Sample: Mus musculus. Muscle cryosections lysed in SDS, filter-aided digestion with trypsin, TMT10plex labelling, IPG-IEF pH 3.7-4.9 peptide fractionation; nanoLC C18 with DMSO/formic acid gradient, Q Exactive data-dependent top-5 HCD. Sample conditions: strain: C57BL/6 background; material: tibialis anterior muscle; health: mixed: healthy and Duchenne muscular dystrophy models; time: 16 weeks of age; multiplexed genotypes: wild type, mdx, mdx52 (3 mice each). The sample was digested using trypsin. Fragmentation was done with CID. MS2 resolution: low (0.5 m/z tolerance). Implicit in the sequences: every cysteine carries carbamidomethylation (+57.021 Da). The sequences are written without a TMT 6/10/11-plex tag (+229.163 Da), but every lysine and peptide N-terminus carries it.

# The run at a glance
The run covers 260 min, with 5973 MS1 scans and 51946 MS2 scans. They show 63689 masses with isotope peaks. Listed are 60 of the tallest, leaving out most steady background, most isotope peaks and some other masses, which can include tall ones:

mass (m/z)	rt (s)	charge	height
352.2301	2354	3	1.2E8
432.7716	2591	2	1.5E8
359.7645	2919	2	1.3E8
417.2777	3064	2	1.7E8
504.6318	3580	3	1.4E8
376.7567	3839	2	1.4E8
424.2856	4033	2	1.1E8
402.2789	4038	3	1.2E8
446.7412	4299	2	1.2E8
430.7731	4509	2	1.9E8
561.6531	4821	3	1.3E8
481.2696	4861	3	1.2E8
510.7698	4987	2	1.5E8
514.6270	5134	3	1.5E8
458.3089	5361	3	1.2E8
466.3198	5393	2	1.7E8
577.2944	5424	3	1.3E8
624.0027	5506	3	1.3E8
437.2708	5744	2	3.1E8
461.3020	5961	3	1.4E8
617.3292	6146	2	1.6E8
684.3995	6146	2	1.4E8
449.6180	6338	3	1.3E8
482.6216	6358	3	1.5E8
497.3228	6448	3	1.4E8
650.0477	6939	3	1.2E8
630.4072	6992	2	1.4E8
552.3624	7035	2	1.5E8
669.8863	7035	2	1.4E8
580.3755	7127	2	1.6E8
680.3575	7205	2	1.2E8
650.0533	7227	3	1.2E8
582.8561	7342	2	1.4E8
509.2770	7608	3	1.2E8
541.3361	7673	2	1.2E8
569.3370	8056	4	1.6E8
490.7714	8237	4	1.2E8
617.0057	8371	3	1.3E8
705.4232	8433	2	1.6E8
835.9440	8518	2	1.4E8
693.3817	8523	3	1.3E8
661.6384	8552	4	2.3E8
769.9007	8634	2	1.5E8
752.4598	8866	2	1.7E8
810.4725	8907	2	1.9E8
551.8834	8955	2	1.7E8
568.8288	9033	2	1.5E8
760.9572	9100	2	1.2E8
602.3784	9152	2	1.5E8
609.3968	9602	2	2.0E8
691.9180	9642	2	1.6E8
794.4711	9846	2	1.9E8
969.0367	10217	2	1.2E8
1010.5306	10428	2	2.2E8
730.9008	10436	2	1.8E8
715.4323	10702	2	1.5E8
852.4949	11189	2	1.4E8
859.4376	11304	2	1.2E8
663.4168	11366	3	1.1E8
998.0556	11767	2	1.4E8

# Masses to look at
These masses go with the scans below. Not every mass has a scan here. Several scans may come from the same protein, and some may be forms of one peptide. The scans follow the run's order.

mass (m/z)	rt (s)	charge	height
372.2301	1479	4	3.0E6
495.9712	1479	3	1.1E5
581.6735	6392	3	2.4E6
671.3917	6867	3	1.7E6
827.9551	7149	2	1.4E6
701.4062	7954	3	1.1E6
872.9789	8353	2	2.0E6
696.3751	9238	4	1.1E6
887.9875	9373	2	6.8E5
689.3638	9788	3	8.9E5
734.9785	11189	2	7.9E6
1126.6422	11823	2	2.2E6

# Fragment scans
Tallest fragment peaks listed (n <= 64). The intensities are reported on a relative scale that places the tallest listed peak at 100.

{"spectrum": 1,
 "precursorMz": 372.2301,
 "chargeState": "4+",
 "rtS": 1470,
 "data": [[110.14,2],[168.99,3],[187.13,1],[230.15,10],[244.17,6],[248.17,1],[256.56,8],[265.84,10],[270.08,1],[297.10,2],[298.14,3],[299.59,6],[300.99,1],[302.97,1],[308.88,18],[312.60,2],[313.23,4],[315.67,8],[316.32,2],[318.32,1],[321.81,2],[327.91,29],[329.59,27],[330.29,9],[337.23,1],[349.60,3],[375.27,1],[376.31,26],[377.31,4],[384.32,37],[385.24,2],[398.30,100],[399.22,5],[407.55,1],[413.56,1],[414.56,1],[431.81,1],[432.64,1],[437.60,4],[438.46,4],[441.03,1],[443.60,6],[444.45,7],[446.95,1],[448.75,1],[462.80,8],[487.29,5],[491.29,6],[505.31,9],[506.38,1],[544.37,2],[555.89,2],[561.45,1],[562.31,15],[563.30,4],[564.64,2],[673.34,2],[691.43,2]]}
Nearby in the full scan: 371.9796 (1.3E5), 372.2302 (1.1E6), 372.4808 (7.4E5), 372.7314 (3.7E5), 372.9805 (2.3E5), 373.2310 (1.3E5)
Peak annotations: [(376.31, "y_1"), (505.31, "y_2"), (562.31, "y_3"), (329.59, "b_2++"), (398.30, "b_3++"), (462.80, "b_4++"), (308.88, "b_4+++"), (491.29, "b_5++"), (327.91, "b_5+++"), (555.89, "b_6++"), (487.29, "y_2-H2O"), (673.34, "y_4-H2O"), (377.31, "y_1 iso1"), (506.38, "y_2 iso1"), (563.30, "y_3 iso1")]
Sequence: AKHEGEK
ID confidence: 0.99
Protein: Nebulin (Neb, A0A571BF58)

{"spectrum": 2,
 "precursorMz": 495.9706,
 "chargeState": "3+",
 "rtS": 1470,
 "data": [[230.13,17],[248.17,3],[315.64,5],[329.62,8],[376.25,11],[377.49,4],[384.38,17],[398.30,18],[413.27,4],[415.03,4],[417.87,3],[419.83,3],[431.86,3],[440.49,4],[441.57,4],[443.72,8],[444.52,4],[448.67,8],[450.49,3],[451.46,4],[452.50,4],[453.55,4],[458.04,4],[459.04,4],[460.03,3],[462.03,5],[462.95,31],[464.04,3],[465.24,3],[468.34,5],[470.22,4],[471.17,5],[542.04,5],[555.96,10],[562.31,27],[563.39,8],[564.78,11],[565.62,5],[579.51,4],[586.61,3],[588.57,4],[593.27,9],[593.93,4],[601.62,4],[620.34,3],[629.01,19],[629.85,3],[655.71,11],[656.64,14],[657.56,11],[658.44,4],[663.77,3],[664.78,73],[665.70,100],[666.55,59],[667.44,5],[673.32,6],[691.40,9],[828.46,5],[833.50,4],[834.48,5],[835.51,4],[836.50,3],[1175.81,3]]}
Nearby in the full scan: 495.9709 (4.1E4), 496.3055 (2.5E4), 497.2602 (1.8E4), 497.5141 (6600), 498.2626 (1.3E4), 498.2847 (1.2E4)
Same neutral mass as scan 1, in a different charge state and at about the same time. The peaks in common include that scan's b_2++, b_3++, b_4++, b_6++, y_1 and y_3.
Peak annotations: [(376.25, "y_1"), (562.31, "y_3"), (691.40, "y_4"), (828.46, "y_5"), (593.27, "y_6++"), (329.62, "b_2++"), (398.30, "b_3++"), (462.95, "b_4++"), (555.96, "b_6++"), (563.39, "y_3 iso1")]
Sequence: AKHEGEK
ID confidence: 0.98
Protein: Nebulin (Neb, A0A571BF58)

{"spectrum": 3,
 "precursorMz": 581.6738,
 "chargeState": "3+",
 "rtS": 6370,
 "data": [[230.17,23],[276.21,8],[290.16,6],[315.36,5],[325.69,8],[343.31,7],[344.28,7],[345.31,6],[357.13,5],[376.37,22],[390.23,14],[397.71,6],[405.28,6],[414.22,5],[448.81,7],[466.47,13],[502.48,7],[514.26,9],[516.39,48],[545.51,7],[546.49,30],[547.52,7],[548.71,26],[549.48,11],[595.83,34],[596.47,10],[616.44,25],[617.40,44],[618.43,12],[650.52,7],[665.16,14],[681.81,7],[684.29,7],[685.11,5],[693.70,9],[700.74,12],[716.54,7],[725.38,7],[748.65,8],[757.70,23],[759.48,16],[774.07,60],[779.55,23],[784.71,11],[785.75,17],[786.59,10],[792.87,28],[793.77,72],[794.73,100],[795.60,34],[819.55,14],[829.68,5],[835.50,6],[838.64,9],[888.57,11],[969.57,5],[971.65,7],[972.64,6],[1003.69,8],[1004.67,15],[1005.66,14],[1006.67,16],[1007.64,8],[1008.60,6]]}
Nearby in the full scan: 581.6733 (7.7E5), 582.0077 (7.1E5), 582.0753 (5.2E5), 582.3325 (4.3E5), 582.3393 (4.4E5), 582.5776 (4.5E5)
Peak annotations: [(376.37, "y_1"), (448.81, "y_3++"), (514.26, "y_4++"), (665.16, "y_7++"), (700.74, "y_8++"), (344.28, "b_1"), (502.48, "b_3"), (617.40, "b_4"), (684.29, "b_8++"), (618.43, "b_4 iso1")]
Sequence: NASDVMYKK
ID confidence: 0.90
Protein: Nebulin (Neb, A0A571BF58)

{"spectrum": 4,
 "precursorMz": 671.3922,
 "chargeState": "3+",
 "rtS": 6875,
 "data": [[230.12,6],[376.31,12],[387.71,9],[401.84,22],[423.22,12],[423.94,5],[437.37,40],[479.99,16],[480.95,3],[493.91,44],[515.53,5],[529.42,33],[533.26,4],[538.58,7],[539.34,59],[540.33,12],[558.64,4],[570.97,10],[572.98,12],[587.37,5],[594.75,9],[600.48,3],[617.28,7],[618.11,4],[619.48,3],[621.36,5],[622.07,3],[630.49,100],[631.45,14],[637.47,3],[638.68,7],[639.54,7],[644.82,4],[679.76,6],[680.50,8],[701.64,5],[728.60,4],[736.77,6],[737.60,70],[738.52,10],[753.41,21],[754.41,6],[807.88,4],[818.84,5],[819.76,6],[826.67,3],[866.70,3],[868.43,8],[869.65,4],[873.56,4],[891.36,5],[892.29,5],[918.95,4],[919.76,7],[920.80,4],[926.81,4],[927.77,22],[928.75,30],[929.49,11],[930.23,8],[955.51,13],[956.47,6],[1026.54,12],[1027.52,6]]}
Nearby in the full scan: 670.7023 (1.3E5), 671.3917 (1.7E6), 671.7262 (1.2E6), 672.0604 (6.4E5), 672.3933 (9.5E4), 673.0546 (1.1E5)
Peak annotations: [(376.31, "y_1"), (539.34, "y_2"), (753.41, "y_4"), (868.43, "y_5"), (955.51, "y_6"), (1026.54, "y_7"), (587.37, "b_1"), (401.84, "b_3++"), (873.56, "b_4"), (437.37, "b_4++"), (493.91, "b_5++"), (529.42, "b_6++"), (572.98, "b_7++"), (630.49, "b_8++"), (737.60, "b_10++"), (540.33, "y_2 iso1"), (754.41, "y_4 iso1"), (956.47, "y_6 iso1"), (1027.52, "y_7 iso1")]
Sequence: KSQAIASDVDYK
ID confidence: 0.99
Protein: Nebulin (Neb, A0A571BF58)

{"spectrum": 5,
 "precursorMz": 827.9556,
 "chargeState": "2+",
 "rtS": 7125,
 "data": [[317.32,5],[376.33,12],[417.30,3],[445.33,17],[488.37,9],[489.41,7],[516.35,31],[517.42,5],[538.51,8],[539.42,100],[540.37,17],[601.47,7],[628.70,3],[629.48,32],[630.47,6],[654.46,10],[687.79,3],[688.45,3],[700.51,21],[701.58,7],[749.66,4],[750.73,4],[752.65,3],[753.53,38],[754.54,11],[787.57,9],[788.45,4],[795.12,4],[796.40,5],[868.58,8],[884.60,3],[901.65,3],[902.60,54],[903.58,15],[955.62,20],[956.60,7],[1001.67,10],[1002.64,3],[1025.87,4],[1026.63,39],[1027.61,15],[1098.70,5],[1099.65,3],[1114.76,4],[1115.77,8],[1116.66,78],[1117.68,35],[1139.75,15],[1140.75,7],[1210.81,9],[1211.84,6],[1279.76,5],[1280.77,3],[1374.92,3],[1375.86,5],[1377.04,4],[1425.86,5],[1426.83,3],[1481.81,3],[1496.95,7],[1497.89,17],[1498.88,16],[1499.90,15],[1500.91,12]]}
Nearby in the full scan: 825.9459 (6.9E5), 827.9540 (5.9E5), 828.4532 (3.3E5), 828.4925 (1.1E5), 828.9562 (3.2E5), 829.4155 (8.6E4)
Compared with scan 4, this peptide measures about 357.26 Da lighter. Recurring here: that scan's y_1, y_2, y_4, y_5, y_6 and y_7. Shifted by that mass: scan 4's b_4 to 516.35 (b_3 here).
Peak annotations: [(376.33, "y_1"), (539.42, "y_2"), (654.46, "y_3"), (753.53, "y_4"), (868.58, "y_5"), (955.62, "y_6"), (1026.63, "y_7"), (1139.75, "y_8"), (1210.81, "y_9"), (317.32, "b_1"), (445.33, "b_2"), (516.35, "b_3"), (629.48, "b_4"), (700.51, "b_5"), (787.57, "b_6"), (902.60, "b_7"), (1001.67, "b_8"), (1116.66, "b_9"), (1279.76, "b_10"), (884.60, "b_7-H2O"), (1098.70, "b_9-H2O"), (417.30, "a_2"), (488.37, "a_3"), (601.47, "a_4"), (517.42, "b_3 iso1"), (540.37, "y_2 iso1"), (630.47, "b_4 iso1"), (701.58, "b_5 iso1"), (754.54, "y_4 iso1"), (788.45, "b_6 iso1"), (903.58, "b_7 iso1"), (956.60, "y_6 iso1"), (1002.64, "b_8 iso1"), (1027.61, "y_7 iso1"), (1117.68, "b_9 iso1"), (1140.75, "y_8 iso1"), (1211.84, "y_9 iso1"), (1280.77, "b_10 iso1")]
Sequence: SQAIASDVDYK
ID confidence: 0.99
Protein: Nebulin (Neb, A0A571BF58)

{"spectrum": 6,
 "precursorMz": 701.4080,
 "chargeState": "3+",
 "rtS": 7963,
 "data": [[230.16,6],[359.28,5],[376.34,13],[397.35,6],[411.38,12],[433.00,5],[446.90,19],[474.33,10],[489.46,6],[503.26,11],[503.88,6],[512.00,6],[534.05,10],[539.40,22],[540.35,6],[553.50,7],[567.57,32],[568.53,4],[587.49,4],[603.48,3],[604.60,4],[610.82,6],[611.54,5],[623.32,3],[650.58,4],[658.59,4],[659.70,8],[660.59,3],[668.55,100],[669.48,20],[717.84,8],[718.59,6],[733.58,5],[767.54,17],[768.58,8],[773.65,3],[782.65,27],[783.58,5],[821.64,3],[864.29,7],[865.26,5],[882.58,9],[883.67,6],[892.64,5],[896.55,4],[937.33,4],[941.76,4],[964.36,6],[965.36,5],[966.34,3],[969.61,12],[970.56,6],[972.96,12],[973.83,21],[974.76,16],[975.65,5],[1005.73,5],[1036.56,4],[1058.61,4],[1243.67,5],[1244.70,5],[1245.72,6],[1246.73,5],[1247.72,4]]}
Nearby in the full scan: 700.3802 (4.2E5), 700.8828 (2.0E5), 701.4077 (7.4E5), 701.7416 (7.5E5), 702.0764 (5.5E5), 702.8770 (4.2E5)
Peak annotations: [(376.34, "y_1"), (539.40, "y_2"), (767.54, "y_4"), (882.58, "y_5"), (969.61, "y_6"), (587.49, "b_1"), (658.59, "b_2"), (821.64, "b_3"), (411.38, "b_3++"), (892.64, "b_4"), (446.90, "b_4++"), (1005.73, "b_5"), (503.26, "b_5++"), (567.57, "b_6++"), (717.84, "b_9++"), (782.65, "b_10++"), (864.29, "b_11++"), (668.55, "y_3 or b_8++"), (768.58, "y_4 iso1"), (883.67, "y_5 iso1"), (970.56, "y_6 iso1")]
Sequence: KAYALQSDVEYK
ID confidence: 0.99
Protein: Nebulin (Neb, A0A571BF58)

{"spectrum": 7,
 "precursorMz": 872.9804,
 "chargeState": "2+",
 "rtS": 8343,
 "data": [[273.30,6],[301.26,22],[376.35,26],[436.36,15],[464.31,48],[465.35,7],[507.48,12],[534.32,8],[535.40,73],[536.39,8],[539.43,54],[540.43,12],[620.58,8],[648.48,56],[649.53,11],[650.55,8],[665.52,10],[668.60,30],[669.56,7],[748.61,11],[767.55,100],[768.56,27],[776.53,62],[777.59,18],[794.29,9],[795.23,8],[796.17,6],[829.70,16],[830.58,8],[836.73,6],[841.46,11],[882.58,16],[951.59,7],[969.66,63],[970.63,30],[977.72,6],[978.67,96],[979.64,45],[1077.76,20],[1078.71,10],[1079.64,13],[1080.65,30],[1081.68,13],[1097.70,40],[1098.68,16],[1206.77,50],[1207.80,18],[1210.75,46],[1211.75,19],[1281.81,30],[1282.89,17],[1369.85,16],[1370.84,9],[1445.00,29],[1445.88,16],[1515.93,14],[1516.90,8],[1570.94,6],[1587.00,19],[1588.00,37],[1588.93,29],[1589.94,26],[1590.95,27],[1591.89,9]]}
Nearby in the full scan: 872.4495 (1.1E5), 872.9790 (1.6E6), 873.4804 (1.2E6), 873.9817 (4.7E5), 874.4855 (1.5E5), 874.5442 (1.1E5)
Relative to scan 6, this peptide measures about 357.26 Da lighter. Recurring here: that scan's y_1, y_2, y_4, y_5 and y_6. Moved by the same mass: scan 6's b_2 to 301.26 (b_1 here), b_3 to 464.31 (b_2 here), b_4 to 535.40 (b_3 here), b_5 to 648.48 (b_4 here).
Peak annotations: [(376.35, "y_1"), (539.43, "y_2"), (668.60, "y_3"), (767.55, "y_4"), (882.58, "y_5"), (969.66, "y_6"), (1097.70, "y_7"), (1210.75, "y_8"), (1281.81, "y_9"), (1445.00, "y_10"), (301.26, "b_1"), (464.31, "b_2"), (535.40, "b_3"), (648.48, "b_4"), (776.53, "b_5"), (978.67, "b_7"), (1077.76, "b_8"), (1206.77, "b_9"), (1369.85, "b_10"), (951.59, "y_6-H2O"), (1079.64, "y_7-H2O"), (1080.65, "y_7-NH3"), (273.30, "a_1"), (436.36, "a_2"), (507.48, "a_3"), (620.58, "a_4"), (465.35, "b_2 iso1"), (536.39, "b_3 iso1"), (540.43, "y_2 iso1"), (649.53, "b_4 iso1"), (669.56, "y_3 iso1"), (768.56, "y_4 iso1"), (777.59, "b_5 iso1"), (970.63, "y_6 iso1"), (979.64, "b_7 iso1"), (1078.71, "b_8 iso1"), (1081.68, "y_7-NH3 iso1"), (1098.68, "y_7 iso1"), (1207.80, "b_9 iso1"), (1211.75, "y_8 iso1"), (1282.89, "y_9 iso1"), (1370.84, "b_10 iso1"), (1445.88, "y_10 iso1")]
Sequence: AYALQSDVEYK
ID confidence: 0.99
Protein: Nebulin (Neb, A0A571BF58)

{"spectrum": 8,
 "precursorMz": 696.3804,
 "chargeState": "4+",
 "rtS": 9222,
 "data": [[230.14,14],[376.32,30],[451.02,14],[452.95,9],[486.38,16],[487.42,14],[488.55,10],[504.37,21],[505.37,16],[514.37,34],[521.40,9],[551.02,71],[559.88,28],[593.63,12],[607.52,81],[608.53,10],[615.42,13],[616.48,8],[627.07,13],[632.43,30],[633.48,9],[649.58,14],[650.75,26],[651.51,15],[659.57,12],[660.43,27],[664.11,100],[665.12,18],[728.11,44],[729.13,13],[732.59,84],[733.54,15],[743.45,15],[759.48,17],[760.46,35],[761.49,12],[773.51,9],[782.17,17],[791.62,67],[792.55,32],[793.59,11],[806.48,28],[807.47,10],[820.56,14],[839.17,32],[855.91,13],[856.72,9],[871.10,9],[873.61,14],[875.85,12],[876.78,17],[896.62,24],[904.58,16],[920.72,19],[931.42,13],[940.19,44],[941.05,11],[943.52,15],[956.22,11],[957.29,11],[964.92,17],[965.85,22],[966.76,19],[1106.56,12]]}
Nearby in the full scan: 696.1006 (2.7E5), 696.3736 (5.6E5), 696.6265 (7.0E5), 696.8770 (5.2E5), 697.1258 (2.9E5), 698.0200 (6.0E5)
Peak annotations: [(376.32, "y_1"), (806.48, "y_4"), (943.52, "y_5"), (732.59, "y_7++"), (782.17, "y_8++"), (839.17, "y_9++"), (559.88, "y_9+++"), (896.62, "y_10++"), (940.19, "y_11++"), (514.37, "b_3"), (791.62, "b_5"), (904.58, "b_6"), (1106.56, "b_8"), (920.72, "b_12++"), (760.46, "b_15+++"), (486.38, "a_3"), (660.43, "b_10++ or b_4-NH3"), (792.55, "b_5 iso1"), (807.47, "y_4 iso1")]
Sequence: VNAYNLSDNVYKHDWEK
ID confidence: 0.90
Protein: Nebulin (Neb, A0A571BF58)

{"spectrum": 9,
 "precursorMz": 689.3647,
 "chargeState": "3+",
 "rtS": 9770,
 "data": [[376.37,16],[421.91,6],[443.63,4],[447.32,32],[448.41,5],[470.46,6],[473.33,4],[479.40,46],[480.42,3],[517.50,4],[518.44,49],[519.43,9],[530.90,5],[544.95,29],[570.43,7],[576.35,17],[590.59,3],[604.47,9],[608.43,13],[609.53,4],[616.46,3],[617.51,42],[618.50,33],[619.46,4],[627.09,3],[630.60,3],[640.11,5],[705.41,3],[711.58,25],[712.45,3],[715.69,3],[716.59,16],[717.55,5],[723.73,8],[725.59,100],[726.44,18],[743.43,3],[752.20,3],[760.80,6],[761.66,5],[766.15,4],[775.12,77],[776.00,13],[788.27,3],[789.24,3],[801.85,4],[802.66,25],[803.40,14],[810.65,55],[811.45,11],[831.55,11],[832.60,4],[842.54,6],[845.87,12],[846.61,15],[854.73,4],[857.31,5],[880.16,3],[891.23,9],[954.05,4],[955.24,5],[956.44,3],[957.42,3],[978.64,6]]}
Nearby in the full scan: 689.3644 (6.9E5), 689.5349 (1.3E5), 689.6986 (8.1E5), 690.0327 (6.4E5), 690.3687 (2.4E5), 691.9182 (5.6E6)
Peak annotations: [(376.37, "y_1"), (447.32, "y_2"), (518.44, "y_3"), (617.51, "y_4"), (716.59, "y_5"), (831.55, "y_6"), (978.64, "y_7"), (608.43, "b_3"), (705.41, "b_4"), (842.54, "b_5"), (544.95, "b_7++"), (725.59, "b_10++"), (775.12, "b_11++"), (810.65, "b_12++"), (845.87, "b_13++"), (479.40, "a_2"), (448.41, "y_2 iso1"), (519.43, "y_3 iso1"), (609.53, "b_3 iso1"), (717.55, "y_5 iso1"), (832.60, "y_6 iso1")]
Sequence: YNTPHDMFDVVAAK
ID confidence: 0.99
Protein: Nebulin (Neb, A0A571BF58)

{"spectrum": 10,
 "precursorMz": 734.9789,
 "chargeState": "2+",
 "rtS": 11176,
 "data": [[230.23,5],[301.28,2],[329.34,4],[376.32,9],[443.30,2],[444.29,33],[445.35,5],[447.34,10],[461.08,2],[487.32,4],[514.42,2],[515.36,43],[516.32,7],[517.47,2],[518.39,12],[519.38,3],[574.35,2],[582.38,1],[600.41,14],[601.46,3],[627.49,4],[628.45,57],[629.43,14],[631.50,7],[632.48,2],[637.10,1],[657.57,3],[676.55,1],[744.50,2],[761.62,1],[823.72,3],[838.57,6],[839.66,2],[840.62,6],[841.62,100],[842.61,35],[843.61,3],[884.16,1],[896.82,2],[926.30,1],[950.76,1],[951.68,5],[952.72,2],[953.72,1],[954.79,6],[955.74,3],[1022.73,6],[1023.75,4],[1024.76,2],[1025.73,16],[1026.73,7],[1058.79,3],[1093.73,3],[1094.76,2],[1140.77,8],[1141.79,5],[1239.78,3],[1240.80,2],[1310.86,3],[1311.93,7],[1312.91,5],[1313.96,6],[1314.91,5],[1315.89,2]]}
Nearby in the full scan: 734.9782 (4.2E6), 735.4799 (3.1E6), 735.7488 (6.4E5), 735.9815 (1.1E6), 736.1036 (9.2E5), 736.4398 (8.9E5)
Peak annotations: [(376.32, "y_1"), (447.34, "y_2"), (518.39, "y_3"), (631.50, "y_4"), (744.50, "y_5"), (841.62, "y_6"), (954.79, "y_7"), (1025.73, "y_8"), (1140.77, "y_9"), (329.34, "b_1"), (444.29, "b_2"), (515.36, "b_3"), (628.45, "b_4"), (838.57, "b_6"), (951.68, "b_7"), (1022.73, "b_8"), (1093.73, "b_9"), (301.28, "a_1"), (487.32, "a_3"), (600.41, "a_4"), (445.35, "b_2 iso1"), (516.32, "b_3 iso1"), (519.38, "y_3 iso1"), (629.43, "b_4 iso1"), (632.48, "y_4 iso1"), (839.66, "b_6 iso1"), (842.61, "y_6 iso1"), (952.72, "b_7 iso1"), (955.74, "y_7 iso1"), (1023.75, "b_8 iso1"), (1026.73, "y_8 iso1"), (1094.76, "b_9 iso1"), (1141.79, "y_9 iso1")]
Sequence: VDAIPLLAAK
ID confidence: 0.99
Protein: Nebulin (Neb, A0A571BF58)

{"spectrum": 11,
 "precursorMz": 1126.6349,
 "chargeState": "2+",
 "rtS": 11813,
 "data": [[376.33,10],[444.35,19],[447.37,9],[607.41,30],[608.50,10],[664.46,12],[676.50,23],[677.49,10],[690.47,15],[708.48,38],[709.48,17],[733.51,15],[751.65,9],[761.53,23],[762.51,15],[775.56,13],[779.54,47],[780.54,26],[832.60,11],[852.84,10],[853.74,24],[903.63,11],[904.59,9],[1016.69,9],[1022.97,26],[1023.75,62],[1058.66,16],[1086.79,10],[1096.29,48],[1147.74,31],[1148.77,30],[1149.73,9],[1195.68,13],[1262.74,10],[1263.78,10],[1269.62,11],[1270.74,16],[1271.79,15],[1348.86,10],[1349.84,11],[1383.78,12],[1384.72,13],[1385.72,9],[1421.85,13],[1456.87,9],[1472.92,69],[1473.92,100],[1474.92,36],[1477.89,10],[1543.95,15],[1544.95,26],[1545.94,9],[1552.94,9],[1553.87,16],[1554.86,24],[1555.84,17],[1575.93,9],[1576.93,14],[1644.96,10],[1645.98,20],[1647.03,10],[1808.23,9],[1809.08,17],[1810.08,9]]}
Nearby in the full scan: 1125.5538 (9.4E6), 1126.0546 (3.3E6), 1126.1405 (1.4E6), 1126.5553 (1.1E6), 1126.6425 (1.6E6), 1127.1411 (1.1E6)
Peak annotations: [(376.33, "y_1"), (447.37, "y_2"), (676.50, "y_4"), (775.56, "y_5"), (904.59, "y_6"), (1148.77, "y_8"), (1263.78, "y_9"), (1473.92, "y_11"), (1544.95, "y_12"), (1645.98, "y_13"), (1809.08, "y_14"), (444.35, "b_2"), (607.41, "b_3"), (708.48, "b_4"), (779.54, "b_5"), (1348.86, "b_10"), (1477.89, "b_11"), (1576.93, "b_12"), (1456.87, "y_11-NH3"), (690.47, "b_4-H2O"), (761.53, "b_5-H2O"), (608.50, "b_3 iso1"), (677.49, "y_4 iso1"), (709.48, "b_4 iso1"), (780.54, "b_5 iso1"), (1149.73, "y_8 iso1"), (1474.92, "y_11 iso1"), (1545.94, "y_12 iso1"), (1647.03, "y_13 iso1"), (1810.08, "y_14 iso1")]
Sequence: TIYTAPLDMIQ[Deamidated]VTQAK
ID confidence: 0.45
Competing matches: TIYTAPLDMIQVTQAK as its M+1 isotope (0.15)
Protein: Nebulin (Neb, A0A571BF58), if the peptide is right

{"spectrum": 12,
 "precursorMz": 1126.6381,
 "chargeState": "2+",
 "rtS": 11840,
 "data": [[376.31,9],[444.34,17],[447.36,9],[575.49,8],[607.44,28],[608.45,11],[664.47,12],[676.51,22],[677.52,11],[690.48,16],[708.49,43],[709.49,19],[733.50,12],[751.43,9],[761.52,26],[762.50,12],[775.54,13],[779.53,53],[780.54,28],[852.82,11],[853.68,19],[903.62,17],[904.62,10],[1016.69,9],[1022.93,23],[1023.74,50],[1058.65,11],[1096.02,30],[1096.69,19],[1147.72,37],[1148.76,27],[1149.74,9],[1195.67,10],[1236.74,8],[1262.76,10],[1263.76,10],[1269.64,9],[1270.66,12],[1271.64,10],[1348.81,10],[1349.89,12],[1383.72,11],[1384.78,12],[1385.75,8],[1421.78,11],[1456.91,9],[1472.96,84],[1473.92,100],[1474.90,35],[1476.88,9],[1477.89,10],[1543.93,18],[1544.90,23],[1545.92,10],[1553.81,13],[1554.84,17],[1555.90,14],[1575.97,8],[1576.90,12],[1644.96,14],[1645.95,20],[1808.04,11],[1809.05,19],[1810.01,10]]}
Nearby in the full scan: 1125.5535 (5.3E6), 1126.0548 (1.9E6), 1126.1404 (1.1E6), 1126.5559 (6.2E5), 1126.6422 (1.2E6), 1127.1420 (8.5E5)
Peak annotations: [(376.31, "y_1"), (447.36, "y_2"), (575.49, "y_3"), (676.51, "y_4"), (775.54, "y_5"), (903.62, "y_6"), (1016.69, "y_7"), (1147.72, "y_8"), (1262.76, "y_9"), (1472.96, "y_11"), (1543.93, "y_12"), (1644.96, "y_13"), (1808.04, "y_14"), (444.34, "b_2"), (607.44, "b_3"), (708.49, "b_4"), (779.53, "b_5"), (1348.81, "b_10"), (1476.88, "b_11"), (1575.97, "b_12"), (690.48, "b_4-H2O"), (761.52, "b_5-H2O"), (751.43, "a_5"), (608.45, "b_3 iso1"), (677.52, "y_4 iso1"), (709.49, "b_4 iso1"), (762.50, "b_5-H2O iso1"), (780.54, "b_5 iso1"), (904.62, "y_6 iso1"), (1148.76, "y_8 iso1"), (1477.89, "b_11 iso1")]
Sequence: TIYTAPLDMIQVTQAK as its M+1 isotope
ID confidence: 0.98
Protein: Nebulin (Neb, A0A571BF58)

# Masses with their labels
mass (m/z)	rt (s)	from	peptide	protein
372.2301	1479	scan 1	AKHEGEK	Neb
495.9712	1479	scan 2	AKHEGEK	Neb
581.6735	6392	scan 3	NASDVMYKK	Neb
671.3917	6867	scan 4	KSQAIASDVDYK	Neb
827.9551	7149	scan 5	SQAIASDVDYK	Neb
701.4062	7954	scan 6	KAYALQSDVEYK	Neb
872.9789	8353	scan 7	AYALQSDVEYK	Neb
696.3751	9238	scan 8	VNAYNLSDNVYKHDWEK	Neb
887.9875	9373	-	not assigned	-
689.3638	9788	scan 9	YNTPHDMFDVVAAK	Neb
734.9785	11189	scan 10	VDAIPLLAAK	Neb
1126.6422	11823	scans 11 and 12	TIYTAPLDMIQVTQAK as its M+1 isotope	Neb

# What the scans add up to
- Scans 1, 2, 3, 4, 5, 6, 7, 8, 9, 10 and 12: 10 peptides of Nebulin (Neb, A0A571BF58). These scans cover residues 572-581, 586-594, 770-776, 793-809, 886-913, 933-944 and 1132-1145 of its 7523 residues. Scan 11 may belong here too.